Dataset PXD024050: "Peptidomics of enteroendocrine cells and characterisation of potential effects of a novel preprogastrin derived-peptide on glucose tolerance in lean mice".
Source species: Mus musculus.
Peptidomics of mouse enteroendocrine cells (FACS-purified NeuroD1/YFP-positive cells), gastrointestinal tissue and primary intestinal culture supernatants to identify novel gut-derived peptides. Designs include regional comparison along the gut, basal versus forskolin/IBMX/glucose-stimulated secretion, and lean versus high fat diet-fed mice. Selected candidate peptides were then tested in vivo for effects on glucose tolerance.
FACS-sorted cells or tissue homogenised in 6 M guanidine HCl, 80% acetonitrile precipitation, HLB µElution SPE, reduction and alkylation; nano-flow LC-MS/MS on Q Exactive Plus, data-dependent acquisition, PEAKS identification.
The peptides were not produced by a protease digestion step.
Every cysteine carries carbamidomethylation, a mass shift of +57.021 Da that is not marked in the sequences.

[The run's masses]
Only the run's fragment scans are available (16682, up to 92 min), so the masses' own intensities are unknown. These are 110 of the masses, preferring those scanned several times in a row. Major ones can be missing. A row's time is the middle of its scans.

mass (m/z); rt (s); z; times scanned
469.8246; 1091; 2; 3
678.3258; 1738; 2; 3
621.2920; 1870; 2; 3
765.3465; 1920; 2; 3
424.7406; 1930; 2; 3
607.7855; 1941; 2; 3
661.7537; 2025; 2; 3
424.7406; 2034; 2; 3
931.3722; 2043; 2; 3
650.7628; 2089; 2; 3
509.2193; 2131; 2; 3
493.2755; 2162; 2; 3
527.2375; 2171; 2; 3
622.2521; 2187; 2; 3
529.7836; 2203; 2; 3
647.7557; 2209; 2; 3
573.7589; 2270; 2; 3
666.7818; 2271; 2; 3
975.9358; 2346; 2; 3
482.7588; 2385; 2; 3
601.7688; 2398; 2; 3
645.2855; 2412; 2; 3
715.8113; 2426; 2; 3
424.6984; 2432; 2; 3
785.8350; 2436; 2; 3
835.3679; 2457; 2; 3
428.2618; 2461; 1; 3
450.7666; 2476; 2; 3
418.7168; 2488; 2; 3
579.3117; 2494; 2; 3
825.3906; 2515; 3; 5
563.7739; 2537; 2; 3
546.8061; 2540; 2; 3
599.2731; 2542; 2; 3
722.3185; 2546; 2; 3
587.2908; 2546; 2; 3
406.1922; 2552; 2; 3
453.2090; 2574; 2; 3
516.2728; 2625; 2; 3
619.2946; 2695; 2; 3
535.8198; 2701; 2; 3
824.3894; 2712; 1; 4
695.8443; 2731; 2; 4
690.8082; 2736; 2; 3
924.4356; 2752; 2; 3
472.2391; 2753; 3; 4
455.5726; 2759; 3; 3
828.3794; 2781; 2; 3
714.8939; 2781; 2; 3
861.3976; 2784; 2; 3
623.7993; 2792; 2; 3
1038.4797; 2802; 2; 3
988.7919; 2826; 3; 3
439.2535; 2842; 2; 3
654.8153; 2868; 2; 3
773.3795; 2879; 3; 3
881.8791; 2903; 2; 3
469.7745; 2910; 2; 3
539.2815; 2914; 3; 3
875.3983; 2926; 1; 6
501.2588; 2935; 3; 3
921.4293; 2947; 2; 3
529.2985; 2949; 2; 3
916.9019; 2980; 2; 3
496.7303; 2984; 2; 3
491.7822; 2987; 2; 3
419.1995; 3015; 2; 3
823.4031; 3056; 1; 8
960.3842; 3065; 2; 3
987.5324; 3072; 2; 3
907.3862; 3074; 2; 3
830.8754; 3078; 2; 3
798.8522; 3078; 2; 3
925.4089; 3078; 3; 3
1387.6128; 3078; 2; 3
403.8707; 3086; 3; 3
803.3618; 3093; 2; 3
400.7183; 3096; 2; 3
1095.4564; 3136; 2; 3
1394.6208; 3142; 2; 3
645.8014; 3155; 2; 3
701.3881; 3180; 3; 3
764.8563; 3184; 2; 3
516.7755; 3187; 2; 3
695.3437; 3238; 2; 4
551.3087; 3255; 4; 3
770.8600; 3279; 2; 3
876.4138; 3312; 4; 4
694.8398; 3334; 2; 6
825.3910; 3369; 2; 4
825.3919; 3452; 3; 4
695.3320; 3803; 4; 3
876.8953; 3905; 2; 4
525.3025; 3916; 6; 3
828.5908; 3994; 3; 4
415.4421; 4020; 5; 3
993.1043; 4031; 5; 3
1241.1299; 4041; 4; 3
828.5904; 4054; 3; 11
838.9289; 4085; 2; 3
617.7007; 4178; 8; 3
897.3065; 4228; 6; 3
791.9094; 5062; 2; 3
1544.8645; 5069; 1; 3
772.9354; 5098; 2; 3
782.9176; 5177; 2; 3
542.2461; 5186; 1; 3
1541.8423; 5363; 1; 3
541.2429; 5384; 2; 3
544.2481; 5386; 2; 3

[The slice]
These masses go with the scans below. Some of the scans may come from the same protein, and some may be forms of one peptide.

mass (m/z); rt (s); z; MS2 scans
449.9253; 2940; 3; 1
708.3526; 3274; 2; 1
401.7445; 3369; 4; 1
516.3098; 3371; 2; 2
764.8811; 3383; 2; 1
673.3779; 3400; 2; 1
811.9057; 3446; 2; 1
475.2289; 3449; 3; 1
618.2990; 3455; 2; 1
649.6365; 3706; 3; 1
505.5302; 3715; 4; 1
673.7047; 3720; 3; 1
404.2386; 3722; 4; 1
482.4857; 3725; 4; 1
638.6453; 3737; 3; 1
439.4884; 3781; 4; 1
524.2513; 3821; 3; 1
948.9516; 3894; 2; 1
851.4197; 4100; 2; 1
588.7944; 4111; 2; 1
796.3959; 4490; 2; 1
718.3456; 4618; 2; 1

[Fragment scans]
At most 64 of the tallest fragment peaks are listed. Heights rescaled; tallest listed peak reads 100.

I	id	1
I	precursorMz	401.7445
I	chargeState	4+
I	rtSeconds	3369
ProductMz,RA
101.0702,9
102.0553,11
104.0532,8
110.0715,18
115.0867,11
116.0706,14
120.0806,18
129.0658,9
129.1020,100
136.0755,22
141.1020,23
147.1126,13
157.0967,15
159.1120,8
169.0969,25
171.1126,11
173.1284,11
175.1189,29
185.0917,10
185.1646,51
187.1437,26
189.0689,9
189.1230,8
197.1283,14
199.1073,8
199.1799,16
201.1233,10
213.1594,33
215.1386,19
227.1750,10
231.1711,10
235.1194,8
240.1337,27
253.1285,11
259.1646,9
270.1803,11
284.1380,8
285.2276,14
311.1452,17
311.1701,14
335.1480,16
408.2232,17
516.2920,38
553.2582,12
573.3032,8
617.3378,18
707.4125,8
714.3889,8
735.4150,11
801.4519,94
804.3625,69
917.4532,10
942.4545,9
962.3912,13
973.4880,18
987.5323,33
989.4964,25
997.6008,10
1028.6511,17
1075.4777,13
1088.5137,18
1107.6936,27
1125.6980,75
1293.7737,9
Assignment: APAAPAPAEKTPVKKK
Posterior probability: 90%
From: Histone H1.4 (H1-4, P43274)
Fragment matches: 102.0553 is Imm-E, 129.1020 is y1-H2O, 141.1020 is a2, 147.1126 is y1, 169.0969 is b2, 240.1337 is b3, 311.1701 is b4, 408.2232 is b5, 987.5323 is b11-H2O, 1028.6511 is y9, 1107.6936 is y10-H2O, 1125.6980 is y10

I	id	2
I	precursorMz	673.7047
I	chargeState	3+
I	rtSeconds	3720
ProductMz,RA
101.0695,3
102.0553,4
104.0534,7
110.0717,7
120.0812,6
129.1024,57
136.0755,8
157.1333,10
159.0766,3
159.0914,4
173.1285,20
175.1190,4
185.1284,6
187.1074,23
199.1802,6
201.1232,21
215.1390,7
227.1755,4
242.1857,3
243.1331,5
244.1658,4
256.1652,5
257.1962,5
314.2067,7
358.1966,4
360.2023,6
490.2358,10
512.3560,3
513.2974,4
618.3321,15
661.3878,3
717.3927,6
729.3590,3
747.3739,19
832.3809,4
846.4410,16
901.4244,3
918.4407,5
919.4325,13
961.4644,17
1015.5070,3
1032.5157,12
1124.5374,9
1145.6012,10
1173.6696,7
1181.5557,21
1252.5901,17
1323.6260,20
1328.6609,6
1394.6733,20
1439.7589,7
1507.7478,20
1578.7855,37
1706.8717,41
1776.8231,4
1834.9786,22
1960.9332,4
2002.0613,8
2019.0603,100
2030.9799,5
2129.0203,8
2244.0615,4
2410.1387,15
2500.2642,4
Assignment: ALKKALAAAGYDVEKNNSR
Posterior probability: 99%
From: Histone H1.4 (H1-4, P43274) (or a close relative)
Fragment matches: 102.0553 is Imm-E, 136.0755 is Imm-Y, 157.1333 is a2, 175.1190 is y1, 185.1284 is b2, 242.1857 is internal-LK, 256.1652 is internal-ALA, 257.1962 is internal-KK, 490.2358 is y4, 512.3560 is b5, 618.3321 is y5, 729.3590 is y6-H2O, 747.3739 is y6, 846.4410 is y7, 961.4644 is y8, 1124.5374 is y9, 1173.6696 is b12, 1181.5557 is y10, 1252.5901 is y11, 1323.6260 is y12, 1394.6733 is y13, 1507.7478 is y14, 1578.7855 is y15, 1706.8717 is y16, 1834.9786 is y17

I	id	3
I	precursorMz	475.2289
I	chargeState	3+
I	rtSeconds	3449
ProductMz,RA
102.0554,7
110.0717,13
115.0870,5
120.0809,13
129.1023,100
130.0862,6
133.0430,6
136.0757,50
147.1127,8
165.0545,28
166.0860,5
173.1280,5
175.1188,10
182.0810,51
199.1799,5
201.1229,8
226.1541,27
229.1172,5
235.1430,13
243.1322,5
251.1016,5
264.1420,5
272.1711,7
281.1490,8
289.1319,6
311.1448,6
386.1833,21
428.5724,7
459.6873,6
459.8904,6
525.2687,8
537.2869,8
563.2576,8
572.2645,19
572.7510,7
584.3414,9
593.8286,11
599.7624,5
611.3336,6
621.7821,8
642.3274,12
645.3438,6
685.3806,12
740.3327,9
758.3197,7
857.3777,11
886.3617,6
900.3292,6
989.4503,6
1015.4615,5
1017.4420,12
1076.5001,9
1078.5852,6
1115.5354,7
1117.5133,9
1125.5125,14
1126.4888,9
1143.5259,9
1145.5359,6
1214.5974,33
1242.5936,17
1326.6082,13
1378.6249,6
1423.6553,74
Assignment: PKCPKCDKEVY
Posterior probability: 99%
From: Cysteine-rich protein 1 (Crip1, P63254)
Fragment matches: 102.0554 is Imm-E, 133.0430 is Imm-C(cam), 136.0757 is Imm-Y, 182.0810 is y1, 226.1541 is b2, 281.1490 is y2, 386.1833 is b3, 563.2576 is b9-H2O^2, 572.2645 is b9^2, 599.7624 is y9^2, 611.3336 is b5, 1115.5354 is a9, 1125.5125 is b9-H2O, 1126.4888 is b9-NH3, 1143.5259 is b9, 1214.5974 is a10, 1242.5936 is b10, 1326.6082 is y10

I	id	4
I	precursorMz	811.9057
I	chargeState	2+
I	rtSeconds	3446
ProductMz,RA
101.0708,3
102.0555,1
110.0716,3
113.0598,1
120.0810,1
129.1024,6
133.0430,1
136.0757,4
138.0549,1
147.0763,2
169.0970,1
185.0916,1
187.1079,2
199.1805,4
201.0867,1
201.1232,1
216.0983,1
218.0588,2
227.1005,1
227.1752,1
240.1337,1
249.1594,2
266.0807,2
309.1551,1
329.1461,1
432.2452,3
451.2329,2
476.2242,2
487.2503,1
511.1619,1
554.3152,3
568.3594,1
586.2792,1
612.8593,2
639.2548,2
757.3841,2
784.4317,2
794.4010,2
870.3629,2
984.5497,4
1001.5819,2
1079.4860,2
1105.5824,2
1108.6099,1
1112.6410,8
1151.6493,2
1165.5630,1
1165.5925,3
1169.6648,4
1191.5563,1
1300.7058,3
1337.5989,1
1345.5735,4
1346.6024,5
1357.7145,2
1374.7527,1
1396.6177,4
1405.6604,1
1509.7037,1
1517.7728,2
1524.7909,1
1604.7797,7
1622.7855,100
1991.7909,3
Assignment: LINARLSSEKGMGCS
Posterior probability: 99%
From: Poly(rC)-binding protein 1 (Pcbp1, P60335)
Fragment matches: 102.0555 is Imm-E, 133.0430 is Imm-C(cam), 199.1805 is a2, 227.1752 is b2, 266.0807 is y2, 511.1619 is y5, 568.3594 is b5, 639.2548 is y6, 984.5497 is b9, 1112.6410 is b10, 1151.6493 is b11-H2O, 1169.6648 is b11, 1300.7058 is b12, 1357.7145 is b13, 1396.6177 is y13, 1509.7037 is y14, 1517.7728 is b14

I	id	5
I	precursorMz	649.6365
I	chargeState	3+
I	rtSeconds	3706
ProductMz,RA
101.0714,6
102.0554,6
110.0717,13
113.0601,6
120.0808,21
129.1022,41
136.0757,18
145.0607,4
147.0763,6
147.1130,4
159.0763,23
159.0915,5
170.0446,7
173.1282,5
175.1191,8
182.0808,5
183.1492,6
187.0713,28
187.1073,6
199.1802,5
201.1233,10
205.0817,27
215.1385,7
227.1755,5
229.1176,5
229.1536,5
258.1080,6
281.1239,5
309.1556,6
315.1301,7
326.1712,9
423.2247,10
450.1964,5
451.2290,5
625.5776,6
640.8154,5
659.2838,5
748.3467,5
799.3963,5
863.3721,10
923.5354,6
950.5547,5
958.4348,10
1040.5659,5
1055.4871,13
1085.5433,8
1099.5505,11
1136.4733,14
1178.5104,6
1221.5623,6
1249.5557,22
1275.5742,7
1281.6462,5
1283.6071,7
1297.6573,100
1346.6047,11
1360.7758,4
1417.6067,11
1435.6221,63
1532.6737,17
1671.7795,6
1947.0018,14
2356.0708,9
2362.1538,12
Assignment: DAAGYPHATHDLEGPPLDA
Posterior probability: 90%
From: Poly(rC)-binding protein 1 (Pcbp1, P60335)
Fragment matches: 102.0554 is Imm-E, 110.0717 is Imm-H, 136.0757 is Imm-Y, 159.0763 is a2, 187.0713 is b2, 205.0817 is y2, 258.1080 is b3, 315.1301 is b4, 326.1712 is internal-PLD, 423.2247 is internal-PPLD, 659.2838 is internal-PHATHD, 1136.4733 is b11, 1221.5623 is a12, 1249.5557 is b12, 1417.6067 is b14-H2O, 1435.6221 is b14, 1532.6737 is b15, 1671.7795 is y16-H2O

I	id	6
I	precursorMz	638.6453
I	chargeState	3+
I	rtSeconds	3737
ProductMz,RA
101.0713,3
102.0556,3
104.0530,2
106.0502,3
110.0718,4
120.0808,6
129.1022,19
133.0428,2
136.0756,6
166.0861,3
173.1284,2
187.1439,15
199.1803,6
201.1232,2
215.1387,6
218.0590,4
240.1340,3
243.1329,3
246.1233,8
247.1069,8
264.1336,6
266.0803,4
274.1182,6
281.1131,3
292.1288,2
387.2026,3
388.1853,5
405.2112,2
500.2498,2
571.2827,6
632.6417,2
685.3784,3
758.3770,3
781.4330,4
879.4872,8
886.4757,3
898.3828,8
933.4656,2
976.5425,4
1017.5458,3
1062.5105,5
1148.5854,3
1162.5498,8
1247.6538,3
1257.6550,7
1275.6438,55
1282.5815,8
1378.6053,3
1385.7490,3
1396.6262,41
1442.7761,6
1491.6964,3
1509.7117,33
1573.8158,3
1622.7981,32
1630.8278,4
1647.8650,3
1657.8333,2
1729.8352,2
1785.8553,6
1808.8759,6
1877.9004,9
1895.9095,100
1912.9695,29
Relative to scan 4, this peptide measures about 291.12 Da heavier. Recurring here: scan 4's y2, y13 and y14. Moved by the same mass: that scan's b14 to 1808.8759 (b16 here).
Assignment: QYLINARLSSEKGMGCS
Posterior probability: 99%
From: Poly(rC)-binding protein 1 (Pcbp1, P60335)
Fragment matches: 101.0713 is a1, 102.0556 is Imm-E, 104.0530 is Imm-M, 106.0502 is y1, 133.0428 is Imm-C(cam), 136.0756 is Imm-Y, 173.1284 is internal-LS-CO, 201.1232 is internal-LS, 218.0590 is internal-GC, 264.1336 is a2, 266.0803 is y2, 274.1182 is b2-H2O, 292.1288 is b2, 387.2026 is b3-H2O, 388.1853 is b3-NH3, 405.2112 is b3, 632.6417 is prec-H2O^3, 1257.6550 is b11-H2O, 1282.5815 is y12, 1378.6053 is y13-H2O, 1385.7490 is b12-H2O, 1396.6262 is y13, 1442.7761 is b13-H2O, 1491.6964 is y14-H2O, 1509.7117 is y14, 1573.8158 is b14-H2O, 1622.7981 is y15, 1630.8278 is b15-H2O, 1785.8553 is y16, 1808.8759 is b16

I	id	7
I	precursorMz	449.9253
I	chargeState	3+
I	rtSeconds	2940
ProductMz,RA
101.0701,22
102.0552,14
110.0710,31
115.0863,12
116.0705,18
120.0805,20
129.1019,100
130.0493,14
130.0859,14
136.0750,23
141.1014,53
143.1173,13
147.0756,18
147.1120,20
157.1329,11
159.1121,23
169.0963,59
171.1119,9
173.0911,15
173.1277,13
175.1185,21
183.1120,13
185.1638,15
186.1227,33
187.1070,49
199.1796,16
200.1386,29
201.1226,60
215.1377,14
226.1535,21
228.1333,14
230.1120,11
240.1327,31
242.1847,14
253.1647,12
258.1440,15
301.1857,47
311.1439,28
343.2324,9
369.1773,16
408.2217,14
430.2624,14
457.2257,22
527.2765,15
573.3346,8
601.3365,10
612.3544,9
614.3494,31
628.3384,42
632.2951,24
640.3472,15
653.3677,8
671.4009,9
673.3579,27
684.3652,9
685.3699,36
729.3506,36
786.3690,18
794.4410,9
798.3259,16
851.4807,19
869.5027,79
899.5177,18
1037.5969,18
Compared with scan 1, this peptide measures about 256.19 Da lighter. The peaks in common include that scan's b2, b3, b5 and y1. Moved by the same mass: that scan's y10 to 869.5027 (y8 here).
Assignment: APAAPAPAEKTPVK
Posterior probability: 99%
From: Histone H1.4 (H1-4, P43274)
Fragment matches: 102.0552 is Imm-E, 129.1019 is y1-H2O, 130.0859 is y1-NH3, 141.1014 is a2, 147.1120 is y1, 169.0963 is b2, 240.1327 is b3, 343.2324 is y3, 369.1773 is internal-APAE, 408.2217 is b5, 527.2765 is internal-PAEKT, 869.5027 is y8, 1037.5969 is y10

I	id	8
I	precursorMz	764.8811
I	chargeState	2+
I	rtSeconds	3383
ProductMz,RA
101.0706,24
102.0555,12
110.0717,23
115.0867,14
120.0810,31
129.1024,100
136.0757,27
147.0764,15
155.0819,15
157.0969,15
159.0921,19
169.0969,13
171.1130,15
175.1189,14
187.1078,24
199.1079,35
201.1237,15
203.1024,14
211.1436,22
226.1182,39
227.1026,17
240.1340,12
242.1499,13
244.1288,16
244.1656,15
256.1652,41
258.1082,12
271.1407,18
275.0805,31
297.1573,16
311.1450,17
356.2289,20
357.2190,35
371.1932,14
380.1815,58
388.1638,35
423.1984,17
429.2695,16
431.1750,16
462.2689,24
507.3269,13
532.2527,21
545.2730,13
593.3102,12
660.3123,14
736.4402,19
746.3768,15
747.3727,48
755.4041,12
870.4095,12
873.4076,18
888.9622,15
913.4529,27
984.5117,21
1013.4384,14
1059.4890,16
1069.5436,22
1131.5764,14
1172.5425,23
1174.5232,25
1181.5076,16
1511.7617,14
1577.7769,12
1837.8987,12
Assignment: VGVVDGEKEGDSPQL
Posterior probability: 90%
From: Villin-1 (Vil1, Q62468)
Fragment matches: 101.0706 is Imm-Q, 102.0555 is Imm-E, 129.1024 is a2, 157.0969 is b2, 242.1499 is y2-H2O, 256.1652 is b3, 357.2190 is y3, 371.1932 is internal-GVVD, 913.4529 is b9, 1059.4890 is y10, 1172.5425 is b12, 1174.5232 is y11

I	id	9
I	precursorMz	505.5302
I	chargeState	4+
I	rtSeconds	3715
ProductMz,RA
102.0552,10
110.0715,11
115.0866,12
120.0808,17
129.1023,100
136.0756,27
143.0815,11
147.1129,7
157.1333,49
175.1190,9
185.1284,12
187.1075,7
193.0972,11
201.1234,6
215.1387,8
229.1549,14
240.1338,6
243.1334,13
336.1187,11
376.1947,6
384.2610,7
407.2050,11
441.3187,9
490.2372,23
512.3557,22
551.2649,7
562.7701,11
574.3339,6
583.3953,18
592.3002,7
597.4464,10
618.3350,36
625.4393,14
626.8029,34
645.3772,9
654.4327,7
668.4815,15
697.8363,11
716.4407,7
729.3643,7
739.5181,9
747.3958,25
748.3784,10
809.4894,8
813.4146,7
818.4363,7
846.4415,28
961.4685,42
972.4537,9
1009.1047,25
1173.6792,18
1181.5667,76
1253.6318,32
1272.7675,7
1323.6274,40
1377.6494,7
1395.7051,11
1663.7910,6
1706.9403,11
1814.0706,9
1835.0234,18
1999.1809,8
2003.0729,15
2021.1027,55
The same neutral mass as scan 2, in a different charge state and at about the same time. The peaks in common include scan 2's b2, b5, y1, y4, y5, y7, y8 and y12.
Assignment: ALKKALAAAGYDVEKNNSR
Posterior probability: 99%
From: Histone H1.4 (H1-4, P43274) (or a close relative)
Fragment matches: 102.0552 is Imm-E, 115.0866 is internal-AA-CO, 136.0756 is Imm-Y, 143.0815 is internal-AA, 157.1333 is a2, 175.1190 is y1, 185.1284 is b2, 336.1187 is internal-GYD, 376.1947 is y3, 384.2610 is b8^2, 441.3187 is b4, 490.2372 is y4, 512.3557 is b5, 562.7701 is y9^2, 597.4464 is a6, 618.3350 is y5, 625.4393 is b6, 626.8029 is y11^2, 697.8363 is y13^2, 729.3643 is y6-H2O, 846.4415 is y7, 961.4685 is y8, 1323.6274 is y12, 1377.6494 is y13-NH3

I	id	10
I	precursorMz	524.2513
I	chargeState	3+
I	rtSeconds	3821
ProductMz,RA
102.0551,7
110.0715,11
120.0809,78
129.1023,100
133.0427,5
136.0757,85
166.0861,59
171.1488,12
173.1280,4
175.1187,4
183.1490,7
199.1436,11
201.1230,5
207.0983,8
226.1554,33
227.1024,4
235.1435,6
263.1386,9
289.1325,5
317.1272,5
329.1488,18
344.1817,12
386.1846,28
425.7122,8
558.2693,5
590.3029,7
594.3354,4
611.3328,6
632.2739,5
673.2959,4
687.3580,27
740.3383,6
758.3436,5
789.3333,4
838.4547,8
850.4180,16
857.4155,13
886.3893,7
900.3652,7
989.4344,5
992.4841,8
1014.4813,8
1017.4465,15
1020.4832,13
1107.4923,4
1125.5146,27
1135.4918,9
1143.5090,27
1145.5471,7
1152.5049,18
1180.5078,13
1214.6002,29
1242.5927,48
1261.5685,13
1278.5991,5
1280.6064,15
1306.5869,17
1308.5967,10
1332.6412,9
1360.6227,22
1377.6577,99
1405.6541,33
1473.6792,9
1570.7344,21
Relative to scan 3, this peptide measures about 147.07 Da heavier. Shared peaks include that scan's b2, b3, b5 and b10. Shifted by that mass, divided by the ion's charge: scan 3's y1 to 329.1488 (y2 here), y9^2 to 673.2959 (y10^2 here), y10 to 1473.6792 (y11 here).
Assignment: PKCPKCDKEVYF
Posterior probability: 99%
From: Cysteine-rich protein 1 (Crip1, P63254)
Fragment matches: 102.0551 is Imm-E, 120.0809 is Imm-F, 133.0427 is Imm-C(cam), 136.0757 is Imm-Y, 166.0861 is y1, 226.1554 is b2, 235.1435 is internal-VY-CO, 263.1386 is internal-VY, 289.1325 is internal-KC, 329.1488 is y2, 386.1846 is b3, 611.3328 is b5, 673.2959 is y10^2, 758.3436 is internal-PKCDKE, 886.3893 is b7, 1014.4813 is b8, 1125.5146 is b9-H2O, 1214.6002 is a10, 1242.5927 is b10, 1377.6577 is a11, 1405.6541 is b11, 1473.6792 is y11, 1570.7344 is prec

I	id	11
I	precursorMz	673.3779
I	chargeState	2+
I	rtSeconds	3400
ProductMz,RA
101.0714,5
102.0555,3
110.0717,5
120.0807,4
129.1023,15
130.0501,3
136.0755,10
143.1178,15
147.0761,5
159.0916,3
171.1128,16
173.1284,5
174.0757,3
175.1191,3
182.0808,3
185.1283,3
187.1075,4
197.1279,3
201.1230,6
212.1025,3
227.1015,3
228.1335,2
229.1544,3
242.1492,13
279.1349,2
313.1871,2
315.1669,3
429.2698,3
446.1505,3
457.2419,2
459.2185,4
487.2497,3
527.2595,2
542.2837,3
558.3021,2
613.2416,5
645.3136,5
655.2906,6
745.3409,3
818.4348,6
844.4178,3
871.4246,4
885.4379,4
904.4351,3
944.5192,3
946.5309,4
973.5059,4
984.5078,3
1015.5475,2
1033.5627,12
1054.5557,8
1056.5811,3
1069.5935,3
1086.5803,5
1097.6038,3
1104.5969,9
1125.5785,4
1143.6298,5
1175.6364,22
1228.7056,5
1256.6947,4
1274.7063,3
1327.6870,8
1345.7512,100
Assignment: AVAASKERSGVSLA
Posterior probability: 99%
From: Histone H1.4 (H1-4, P43274) (or a close relative)
Fragment matches: 102.0555 is Imm-E, 143.1178 is a2, 171.1128 is b2, 185.1283 is y2-H2O, 242.1492 is b3, 313.1871 is b4, 818.4348 is y8, 946.5309 is y9, 1015.5475 is y10-H2O, 1033.5627 is y10, 1056.5811 is b11, 1086.5803 is y11-H2O, 1104.5969 is y11, 1175.6364 is y12, 1228.7056 is a13, 1256.6947 is b13, 1274.7063 is y13, 1345.7512 is prec

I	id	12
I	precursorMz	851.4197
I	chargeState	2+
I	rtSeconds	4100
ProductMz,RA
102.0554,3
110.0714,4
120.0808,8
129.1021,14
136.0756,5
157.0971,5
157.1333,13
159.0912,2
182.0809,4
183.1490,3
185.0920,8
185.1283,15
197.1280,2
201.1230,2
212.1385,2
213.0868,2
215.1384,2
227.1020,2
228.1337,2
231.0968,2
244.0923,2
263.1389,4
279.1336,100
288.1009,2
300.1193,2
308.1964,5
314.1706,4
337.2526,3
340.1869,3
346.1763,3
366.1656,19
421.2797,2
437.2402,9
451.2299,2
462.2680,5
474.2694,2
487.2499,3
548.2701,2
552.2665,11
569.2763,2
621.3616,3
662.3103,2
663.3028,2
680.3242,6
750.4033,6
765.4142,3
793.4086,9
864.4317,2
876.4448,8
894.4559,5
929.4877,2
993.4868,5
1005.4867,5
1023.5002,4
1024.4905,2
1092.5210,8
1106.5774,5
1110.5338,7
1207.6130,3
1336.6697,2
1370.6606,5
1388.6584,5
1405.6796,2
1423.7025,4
Assignment: ALEPPLEDQLTESPY
Posterior probability: 90%
From: Unconventional myosin-VIIb (Myo7b, Q99MZ6)
Fragment matches: 102.0554 is Imm-E, 136.0756 is Imm-Y, 157.0971 is internal-SP-CO, 157.1333 is a2, 182.0809 is y1, 185.0920 is internal-SP, 185.1283 is b2, 197.1280 is internal-LT-H2O, 213.0868 is internal-TE-H2O, 215.1384 is internal-LT, 227.1020 is internal-EP, 231.0968 is internal-TE, 244.0923 is internal-DQ, 279.1336 is y2, 308.1964 is internal-PPL, 314.1706 is b3, 340.1869 is internal-LEP, 366.1656 is y3, 437.2402 is internal-LEPP, 552.2665 is internal-PPLED, 621.3616 is b6, 680.3242 is internal-PPLEDQ, 750.4033 is b7, 993.4868 is b9, 1106.5774 is b10, 1207.6130 is b11, 1336.6697 is b12, 1388.6584 is y12, 1405.6796 is b13-H2O, 1423.7025 is b13

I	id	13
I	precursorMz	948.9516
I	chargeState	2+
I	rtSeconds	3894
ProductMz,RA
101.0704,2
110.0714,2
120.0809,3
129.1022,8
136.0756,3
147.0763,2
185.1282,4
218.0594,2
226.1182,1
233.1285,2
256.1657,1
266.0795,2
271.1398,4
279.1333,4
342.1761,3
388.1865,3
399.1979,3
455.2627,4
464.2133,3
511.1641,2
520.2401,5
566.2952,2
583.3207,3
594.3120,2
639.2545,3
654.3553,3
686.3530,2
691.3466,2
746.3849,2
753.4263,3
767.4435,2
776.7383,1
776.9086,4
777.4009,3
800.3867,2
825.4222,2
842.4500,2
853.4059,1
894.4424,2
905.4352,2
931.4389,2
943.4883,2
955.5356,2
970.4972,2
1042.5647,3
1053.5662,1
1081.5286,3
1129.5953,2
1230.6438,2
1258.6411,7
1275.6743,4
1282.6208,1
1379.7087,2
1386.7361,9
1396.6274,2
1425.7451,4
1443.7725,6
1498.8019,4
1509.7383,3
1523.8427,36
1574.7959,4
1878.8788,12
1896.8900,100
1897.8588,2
Against scan 6, this peptide measures about 17.03 Da lighter. The peaks in common include that scan's y2 and y13. Shifted by that mass: that scan's b3 to 388.1865.
Assignment: (pyro)-QYLINARLSSEKGMGCS
Posterior probability: 99%
From: Poly(rC)-binding protein 1 (Pcbp1, P60335)
Fragment matches: 101.0704 is Imm-Q, 136.0756 is Imm-Y, 266.0795 is y2, 388.1865 is b3, 511.1641 is y5, 639.2545 is y6, 686.3530 is b6, 825.4222 is b7-NH3, 842.4500 is b7, 955.5356 is b8, 1042.5647 is b9, 1129.5953 is b10, 1230.6438 is a11, 1258.6411 is b11, 1386.7361 is b12, 1396.6274 is y13, 1425.7451 is b13-H2O, 1574.7959 is b14, 1896.8900 is prec
Probable second peptide in the scan: AQAALQAVNSVQSGNLALAA [z=2] - 271.1398 is b3, 342.1761 is b4, 455.2627 is b5, 583.3207 is b6, 654.3553 is b7, 753.4263 is b8, 1053.5662 is b11

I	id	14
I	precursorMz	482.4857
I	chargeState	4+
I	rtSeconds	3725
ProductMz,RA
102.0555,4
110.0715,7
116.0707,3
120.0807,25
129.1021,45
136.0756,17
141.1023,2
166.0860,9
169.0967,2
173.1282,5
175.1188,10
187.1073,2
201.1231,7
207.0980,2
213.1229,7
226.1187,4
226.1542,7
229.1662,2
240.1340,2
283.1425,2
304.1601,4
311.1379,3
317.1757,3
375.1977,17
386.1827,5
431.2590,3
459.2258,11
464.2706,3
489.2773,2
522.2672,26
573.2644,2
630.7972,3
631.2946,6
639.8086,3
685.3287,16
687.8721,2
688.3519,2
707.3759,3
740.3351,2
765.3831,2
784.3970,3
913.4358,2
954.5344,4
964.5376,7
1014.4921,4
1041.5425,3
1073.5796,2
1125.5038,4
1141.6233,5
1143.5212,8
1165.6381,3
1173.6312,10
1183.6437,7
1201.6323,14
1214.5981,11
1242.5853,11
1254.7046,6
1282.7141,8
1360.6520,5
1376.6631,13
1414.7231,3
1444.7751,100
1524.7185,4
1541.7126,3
Against scan 10, this peptide measures about 356.18 Da heavier. Recurring here: that scan's b2, b3, b8 and b10. Shifted by that mass: that scan's y1 to 522.2672 (y4 here), y2 to 685.3287 (y5 here).
Assignment: PKCPKCDKEVYFAER
Posterior probability: 98%
From: Cysteine-rich protein 1 (Crip1, P63254)
Fragment matches: 102.0555 is Imm-E, 120.0807 is Imm-F, 136.0756 is Imm-Y, 175.1188 is y1, 226.1542 is b2, 304.1601 is y2, 375.1977 is y3, 386.1827 is b3, 522.2672 is y4, 685.3287 is y5, 784.3970 is y6, 913.4358 is y7, 1014.4921 is b8, 1041.5425 is y8, 1125.5038 is b9-H2O, 1143.5212 is b9, 1214.5981 is a10, 1242.5853 is b10, 1524.7185 is y12-NH3, 1541.7126 is y12

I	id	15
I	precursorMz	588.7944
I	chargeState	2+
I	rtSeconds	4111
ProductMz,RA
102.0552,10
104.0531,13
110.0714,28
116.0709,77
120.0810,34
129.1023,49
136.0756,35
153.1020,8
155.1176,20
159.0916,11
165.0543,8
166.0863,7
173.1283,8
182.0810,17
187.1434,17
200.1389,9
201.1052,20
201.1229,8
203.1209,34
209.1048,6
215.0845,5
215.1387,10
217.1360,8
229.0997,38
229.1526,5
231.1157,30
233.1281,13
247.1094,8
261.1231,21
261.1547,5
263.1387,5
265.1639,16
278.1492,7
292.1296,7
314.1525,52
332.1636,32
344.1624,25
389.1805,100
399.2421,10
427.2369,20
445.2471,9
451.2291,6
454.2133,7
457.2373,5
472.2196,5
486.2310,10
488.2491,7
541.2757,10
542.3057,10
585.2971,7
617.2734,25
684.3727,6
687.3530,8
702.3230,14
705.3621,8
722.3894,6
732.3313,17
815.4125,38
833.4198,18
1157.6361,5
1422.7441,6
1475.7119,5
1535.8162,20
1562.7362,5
Assignment: VMTIPYQPMP
Posterior probability: 99%
From: Poly(rC)-binding protein 1 (Pcbp1, P60335)
Fragment matches: 104.0531 is Imm-M, 116.0709 is y1, 136.0756 is Imm-Y, 187.1434 is internal-TI-CO, 203.1209 is a2, 215.1387 is internal-TI, 229.0997 is y2-H2O, 231.1157 is b2, 233.1281 is internal-PY-CO, 247.1094 is y2, 261.1231 is internal-PY, 292.1296 is internal-YQ, 314.1525 is b3-H2O, 332.1636 is b3, 344.1624 is y3, 389.1805 is internal-PYQ, 427.2369 is b4-H2O, 445.2471 is b4, 454.2133 is y4-H2O, 472.2196 is y4, 486.2310 is internal-PYQP, 542.3057 is b5, 617.2734 is internal-PYQPM, 687.3530 is b6-H2O, 705.3621 is b6, 732.3313 is y6, 815.4125 is b7-H2O, 833.4198 is b7

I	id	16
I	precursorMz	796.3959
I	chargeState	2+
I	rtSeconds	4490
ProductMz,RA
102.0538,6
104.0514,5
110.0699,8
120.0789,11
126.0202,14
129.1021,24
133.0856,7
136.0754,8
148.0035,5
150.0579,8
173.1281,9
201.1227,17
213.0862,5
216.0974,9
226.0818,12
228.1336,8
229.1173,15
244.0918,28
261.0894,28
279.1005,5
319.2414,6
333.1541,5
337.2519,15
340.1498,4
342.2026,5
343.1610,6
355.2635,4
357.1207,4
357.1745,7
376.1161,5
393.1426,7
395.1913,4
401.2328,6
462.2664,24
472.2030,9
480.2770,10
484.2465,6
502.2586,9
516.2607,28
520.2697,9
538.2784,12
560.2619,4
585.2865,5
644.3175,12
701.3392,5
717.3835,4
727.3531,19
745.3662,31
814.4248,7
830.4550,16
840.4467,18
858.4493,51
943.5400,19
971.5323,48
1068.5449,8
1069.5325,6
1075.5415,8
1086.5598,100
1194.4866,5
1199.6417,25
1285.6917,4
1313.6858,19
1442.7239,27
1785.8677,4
Assignment: RMLDQTLLDLNEM
Posterior probability: 99%
From: Tropomyosin 3, related sequence 7 (Tpm3-rs7, D3Z2H9)
Fragment matches: 102.0538 is Imm-E, 104.0514 is Imm-M, 150.0579 is y1, 201.1227 is internal-LD-CO, 216.0974 is internal-DQ-CO, 228.1336 is internal-LN, 229.1173 is internal-LD, 244.0918 is internal-DQ, 261.0894 is y2-H2O, 279.1005 is y2, 342.2026 is internal-LLD, 343.1610 is internal-DLN, 357.1745 is internal-LDQ, 376.1161 is y3-NH3, 393.1426 is y3, 401.2328 is b3, 472.2030 is internal-DLNE, 516.2607 is b4, 644.3175 is b5, 727.3531 is b6-H2O, 745.3662 is b6, 830.4550 is a7, 858.4493 is b7, 943.5400 is a8, 971.5323 is b8, 1068.5449 is b9-H2O, 1069.5325 is b9-NH3, 1086.5598 is b9, 1199.6417 is b10, 1285.6917 is a11, 1313.6858 is b11, 1442.7239 is b12

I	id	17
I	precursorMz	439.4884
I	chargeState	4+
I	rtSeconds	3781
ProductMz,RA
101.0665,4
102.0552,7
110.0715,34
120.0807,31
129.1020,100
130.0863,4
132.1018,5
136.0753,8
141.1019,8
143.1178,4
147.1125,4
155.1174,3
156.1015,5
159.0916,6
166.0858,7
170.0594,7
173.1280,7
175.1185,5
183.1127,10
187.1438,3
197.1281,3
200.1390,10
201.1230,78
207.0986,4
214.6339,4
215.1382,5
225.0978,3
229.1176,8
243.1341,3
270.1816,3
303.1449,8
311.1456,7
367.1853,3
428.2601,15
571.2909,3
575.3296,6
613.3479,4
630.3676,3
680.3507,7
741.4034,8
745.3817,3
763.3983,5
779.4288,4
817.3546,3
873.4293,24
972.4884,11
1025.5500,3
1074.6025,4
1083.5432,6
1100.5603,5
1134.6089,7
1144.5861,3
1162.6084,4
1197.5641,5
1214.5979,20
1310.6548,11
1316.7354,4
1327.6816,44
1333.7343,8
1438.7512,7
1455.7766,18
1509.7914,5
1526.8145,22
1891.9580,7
Assignment: DLAKLNQVARQQSHF
Posterior probability: 99%
From: Poly(rC)-binding protein 1 (Pcbp1, P60335)
Fragment matches: 110.0715 is Imm-H, 120.0807 is Imm-F, 166.0858 is y1, 200.1390 is internal-AK, 201.1230 is a2, 225.0978 is internal-SH, 229.1176 is b2, 303.1449 is y2, 873.4293 is y7, 1100.5603 is y9, 1197.5641 is y10-NH3, 1214.5979 is y10, 1310.6548 is y11-NH3, 1327.6816 is y11, 1438.7512 is y12-NH3, 1455.7766 is y12, 1509.7914 is y13-NH3, 1526.8145 is y13

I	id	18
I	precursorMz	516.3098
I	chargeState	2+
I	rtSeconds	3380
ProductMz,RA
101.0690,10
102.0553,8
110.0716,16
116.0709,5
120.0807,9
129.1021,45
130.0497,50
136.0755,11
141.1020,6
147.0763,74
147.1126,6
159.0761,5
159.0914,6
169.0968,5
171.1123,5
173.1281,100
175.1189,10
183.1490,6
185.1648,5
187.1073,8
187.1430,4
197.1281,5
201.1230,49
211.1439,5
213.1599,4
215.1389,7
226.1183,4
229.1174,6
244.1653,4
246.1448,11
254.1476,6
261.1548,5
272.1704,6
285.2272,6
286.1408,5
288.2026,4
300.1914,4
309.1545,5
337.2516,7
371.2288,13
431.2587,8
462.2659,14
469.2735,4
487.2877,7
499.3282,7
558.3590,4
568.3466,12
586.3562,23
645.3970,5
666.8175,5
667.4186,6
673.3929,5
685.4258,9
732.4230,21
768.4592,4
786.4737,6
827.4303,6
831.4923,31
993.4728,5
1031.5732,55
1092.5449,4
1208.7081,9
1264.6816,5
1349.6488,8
Assignment: SLVSKGTLVQ
Posterior probability: 95%
From: Histone H1.4 (H1-4, P43274) (or a close relative)
Fragment matches: 130.0497 is y1-NH3, 147.0763 is y1, 159.0761 is internal-GT, 169.0968 is internal-VS-H2O, 173.1281 is a2, 185.1648 is internal-LV-CO, 187.1073 is internal-VS, 187.1430 is internal-TL-CO, 197.1281 is internal-TL-H2O, 201.1230 is b2, 213.1599 is internal-LV, 215.1389 is internal-TL, 229.1174 is y2-NH3, 246.1448 is y2, 300.1914 is b3, 371.2288 is internal-GTLV, 645.3970 is y6, 673.3929 is b7, 732.4230 is y7, 768.4592 is b8-H2O, 786.4737 is b8, 831.4923 is y8

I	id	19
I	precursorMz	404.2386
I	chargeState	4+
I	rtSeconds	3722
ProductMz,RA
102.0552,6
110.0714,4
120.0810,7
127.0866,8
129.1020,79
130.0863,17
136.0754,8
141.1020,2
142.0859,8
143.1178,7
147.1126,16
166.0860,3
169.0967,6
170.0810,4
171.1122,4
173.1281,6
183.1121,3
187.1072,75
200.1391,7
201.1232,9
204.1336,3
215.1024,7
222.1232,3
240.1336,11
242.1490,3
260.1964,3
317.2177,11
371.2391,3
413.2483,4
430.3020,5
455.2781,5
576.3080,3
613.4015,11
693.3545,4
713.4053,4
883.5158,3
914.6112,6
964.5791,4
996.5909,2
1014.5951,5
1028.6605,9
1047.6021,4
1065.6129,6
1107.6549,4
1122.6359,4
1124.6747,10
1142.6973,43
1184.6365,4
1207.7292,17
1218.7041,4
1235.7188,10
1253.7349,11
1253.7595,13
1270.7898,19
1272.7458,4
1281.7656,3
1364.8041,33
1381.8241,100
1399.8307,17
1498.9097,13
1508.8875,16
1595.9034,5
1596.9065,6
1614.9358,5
Assignment: DVEKNNSRIKLGLK
Posterior probability: 99%
From: Histone H1.4 (H1-4, P43274) (or a close relative)
Fragment matches: 102.0552 is Imm-E, 129.1020 is y1-H2O, 130.0863 is y1-NH3, 143.1178 is internal-LG-CO, 147.1126 is y1, 171.1122 is internal-LG, 187.1072 is a2, 215.1024 is b2, 260.1964 is y2, 317.2177 is y3, 430.3020 is y4, 914.6112 is y8, 1028.6605 is y9, 1142.6973 is y10, 1184.6365 is b10, 1253.7595 is y11-NH3, 1270.7898 is y11, 1381.8241 is y12-H2O, 1399.8307 is y12, 1498.9097 is y13

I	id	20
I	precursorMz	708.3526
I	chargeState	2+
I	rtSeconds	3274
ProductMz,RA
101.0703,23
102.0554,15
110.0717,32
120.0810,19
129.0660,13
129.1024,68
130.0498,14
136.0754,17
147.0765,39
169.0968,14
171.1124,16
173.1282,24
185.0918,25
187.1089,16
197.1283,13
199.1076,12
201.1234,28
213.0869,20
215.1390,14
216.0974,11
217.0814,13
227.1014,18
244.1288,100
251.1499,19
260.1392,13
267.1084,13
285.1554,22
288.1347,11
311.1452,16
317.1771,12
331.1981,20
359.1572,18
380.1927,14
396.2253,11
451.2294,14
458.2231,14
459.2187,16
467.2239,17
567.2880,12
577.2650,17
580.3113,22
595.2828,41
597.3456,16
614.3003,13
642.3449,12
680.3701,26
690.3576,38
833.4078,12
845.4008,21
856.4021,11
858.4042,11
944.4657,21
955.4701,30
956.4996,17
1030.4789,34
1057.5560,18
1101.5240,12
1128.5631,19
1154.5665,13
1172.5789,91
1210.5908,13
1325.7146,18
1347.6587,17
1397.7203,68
Assignment: ESIRETEVIDPQ
Posterior probability: 95%
From: Syndecan-4 (Sdc4, O35988)
Fragment matches: 101.0703 is Imm-Q, 102.0554 is a1, 129.0660 is y1-H2O, 130.0498 is y1-NH3, 147.0765 is y1, 217.0814 is b2, 227.1014 is y2-NH3, 244.1288 is y2, 359.1572 is y3, 845.4008 is b7, 944.4657 is b8, 1057.5560 is b9, 1154.5665 is b10-H2O, 1172.5789 is b10

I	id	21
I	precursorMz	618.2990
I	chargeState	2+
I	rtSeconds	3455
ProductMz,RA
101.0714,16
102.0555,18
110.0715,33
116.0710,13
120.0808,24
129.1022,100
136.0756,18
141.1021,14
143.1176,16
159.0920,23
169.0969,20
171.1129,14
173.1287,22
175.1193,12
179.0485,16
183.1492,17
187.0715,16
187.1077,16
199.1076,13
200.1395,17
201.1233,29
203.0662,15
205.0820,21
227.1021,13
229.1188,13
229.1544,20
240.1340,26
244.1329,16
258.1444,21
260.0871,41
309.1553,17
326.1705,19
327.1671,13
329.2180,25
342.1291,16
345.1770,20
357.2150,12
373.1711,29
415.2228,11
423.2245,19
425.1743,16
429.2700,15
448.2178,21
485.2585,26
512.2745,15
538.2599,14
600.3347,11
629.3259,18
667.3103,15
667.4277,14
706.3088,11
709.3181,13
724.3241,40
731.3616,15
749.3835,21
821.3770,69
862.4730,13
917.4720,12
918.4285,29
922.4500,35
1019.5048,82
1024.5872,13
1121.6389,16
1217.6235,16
Against scan 5, this peptide measures about 711.30 Da lighter. Recurring here: scan 5's y2. Shifted by that mass: that scan's b11 to 425.1743 (b4 here), b12 to 538.2599 (b5 here), b14 to 724.3241 (b7 here), b15 to 821.3770 (b8 here).
Assignment: ATHDLEGPPLDA
Posterior probability: 99%
From: Poly(rC)-binding protein 1 (Pcbp1, P60335)
Fragment matches: 102.0555 is Imm-E, 110.0715 is Imm-H, 187.0715 is y2-H2O, 205.0820 is y2, 326.1705 is internal-PLD, 415.2228 is y4, 423.2245 is internal-PPLD, 425.1743 is b4, 512.2745 is y5, 538.2599 is b5, 667.3103 is b6, 706.3088 is b7-H2O, 724.3241 is b7, 821.3770 is b8, 918.4285 is b9

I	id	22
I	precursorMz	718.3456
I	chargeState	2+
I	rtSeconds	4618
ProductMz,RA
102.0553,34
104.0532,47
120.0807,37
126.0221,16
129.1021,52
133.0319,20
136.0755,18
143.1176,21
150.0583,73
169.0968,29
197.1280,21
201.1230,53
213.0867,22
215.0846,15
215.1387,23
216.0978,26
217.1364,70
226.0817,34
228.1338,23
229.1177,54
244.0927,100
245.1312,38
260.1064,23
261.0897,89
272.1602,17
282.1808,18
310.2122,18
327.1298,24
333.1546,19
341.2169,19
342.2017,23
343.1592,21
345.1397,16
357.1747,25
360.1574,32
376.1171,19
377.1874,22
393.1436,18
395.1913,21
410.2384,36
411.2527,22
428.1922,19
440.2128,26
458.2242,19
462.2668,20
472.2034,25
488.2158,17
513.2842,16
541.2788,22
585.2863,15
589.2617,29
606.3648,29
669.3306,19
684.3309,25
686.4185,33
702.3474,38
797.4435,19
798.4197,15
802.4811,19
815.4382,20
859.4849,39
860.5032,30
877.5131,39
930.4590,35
Relative to scan 16, this peptide measures about 156.10 Da lighter. The peaks in common include scan 16's y1 and y3. Shifted by that mass: that scan's b3 to 245.1312 (b2 here), b4 to 360.1574 (b3 here), b5 to 488.2158 (b4 here), b6 to 589.2617 (b5 here), b7 to 702.3474 (b6 here).
Assignment: MLDQTLLDLNEM
Posterior probability: 99%
From: Tropomyosin 3, related sequence 7 (Tpm3-rs7, D3Z2H9)
Fragment matches: 102.0553 is Imm-E, 104.0532 is Imm-M, 150.0583 is y1, 217.1364 is a2, 245.1312 is b2, 261.0897 is y2-H2O, 327.1298 is internal-DQT-H2O, 342.2017 is internal-LLD, 343.1592 is internal-DLN, 345.1397 is internal-DQT, 357.1747 is internal-LDQ, 360.1574 is b3, 376.1171 is y3-NH3, 393.1436 is y3, 458.2242 is internal-LDQT, 472.2034 is internal-DLNE, 488.2158 is b4, 589.2617 is b5, 684.3309 is b6-H2O, 702.3474 is b6, 815.4382 is b7, 930.4590 is b8

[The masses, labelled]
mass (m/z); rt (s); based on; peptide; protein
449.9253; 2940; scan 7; APAAPAPAEKTPVK; H1-4
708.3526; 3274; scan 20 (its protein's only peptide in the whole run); ESIRETEVIDPQ; Sdc4 (rests on one peptide)
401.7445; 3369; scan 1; APAAPAPAEKTPVKKK; H1-4
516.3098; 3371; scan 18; SLVSKGTLVQ; H1-4 (or a close relative)
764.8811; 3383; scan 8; VGVVDGEKEGDSPQL; Vil1
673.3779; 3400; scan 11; AVAASKERSGVSLA; H1-4 (or a close relative)
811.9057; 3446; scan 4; LINARLSSEKGMGCS; Pcbp1
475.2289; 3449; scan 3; PKCPKCDKEVY; Crip1
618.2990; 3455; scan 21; ATHDLEGPPLDA; Pcbp1
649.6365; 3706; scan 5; DAAGYPHATHDLEGPPLDA; Pcbp1
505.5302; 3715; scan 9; ALKKALAAAGYDVEKNNSR; H1-4 (or a close relative)
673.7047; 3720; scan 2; ALKKALAAAGYDVEKNNSR; H1-4 (or a close relative)
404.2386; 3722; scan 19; DVEKNNSRIKLGLK; H1-4 (or a close relative)
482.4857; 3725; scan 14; PKCPKCDKEVYFAER; Crip1
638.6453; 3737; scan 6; QYLINARLSSEKGMGCS; Pcbp1
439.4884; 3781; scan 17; DLAKLNQVARQQSHF; Pcbp1
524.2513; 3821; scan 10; PKCPKCDKEVYF; Crip1
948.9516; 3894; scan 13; (pyro)-QYLINARLSSEKGMGCS; Pcbp1
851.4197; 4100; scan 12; ALEPPLEDQLTESPY; Myo7b
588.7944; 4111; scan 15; VMTIPYQPMP; Pcbp1
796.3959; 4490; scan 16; RMLDQTLLDLNEM; Tpm3-rs7
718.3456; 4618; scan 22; MLDQTLLDLNEM; Tpm3-rs7

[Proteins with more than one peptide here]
- Scans 1, 2, 7, 9, 11, 18 and 19: 6 peptides of Histone H1.4 (H1-4, P43274). These scans cover residues 8-23 and 47-95 of its 219 residues. 4 of the peptides could also come from a close relative.
- Scans 3, 10 and 14: 3 peptides of Cysteine-rich protein 1 (Crip1, P63254). These scans cover residues 2-16 of its 77 residues.
- Scans 4, 5, 6, 13, 15, 17 and 21: 6 peptides of Poly(rC)-binding protein 1 (Pcbp1, P60335). These scans cover residues 178-187, 203-221, 234-248 and 340-356 of its 356 residues.
- Scans 16 and 22: 2 peptides of Tropomyosin 3, related sequence 7 (Tpm3-rs7, D3Z2H9). These scans cover residues 236-248 of its 248 residues.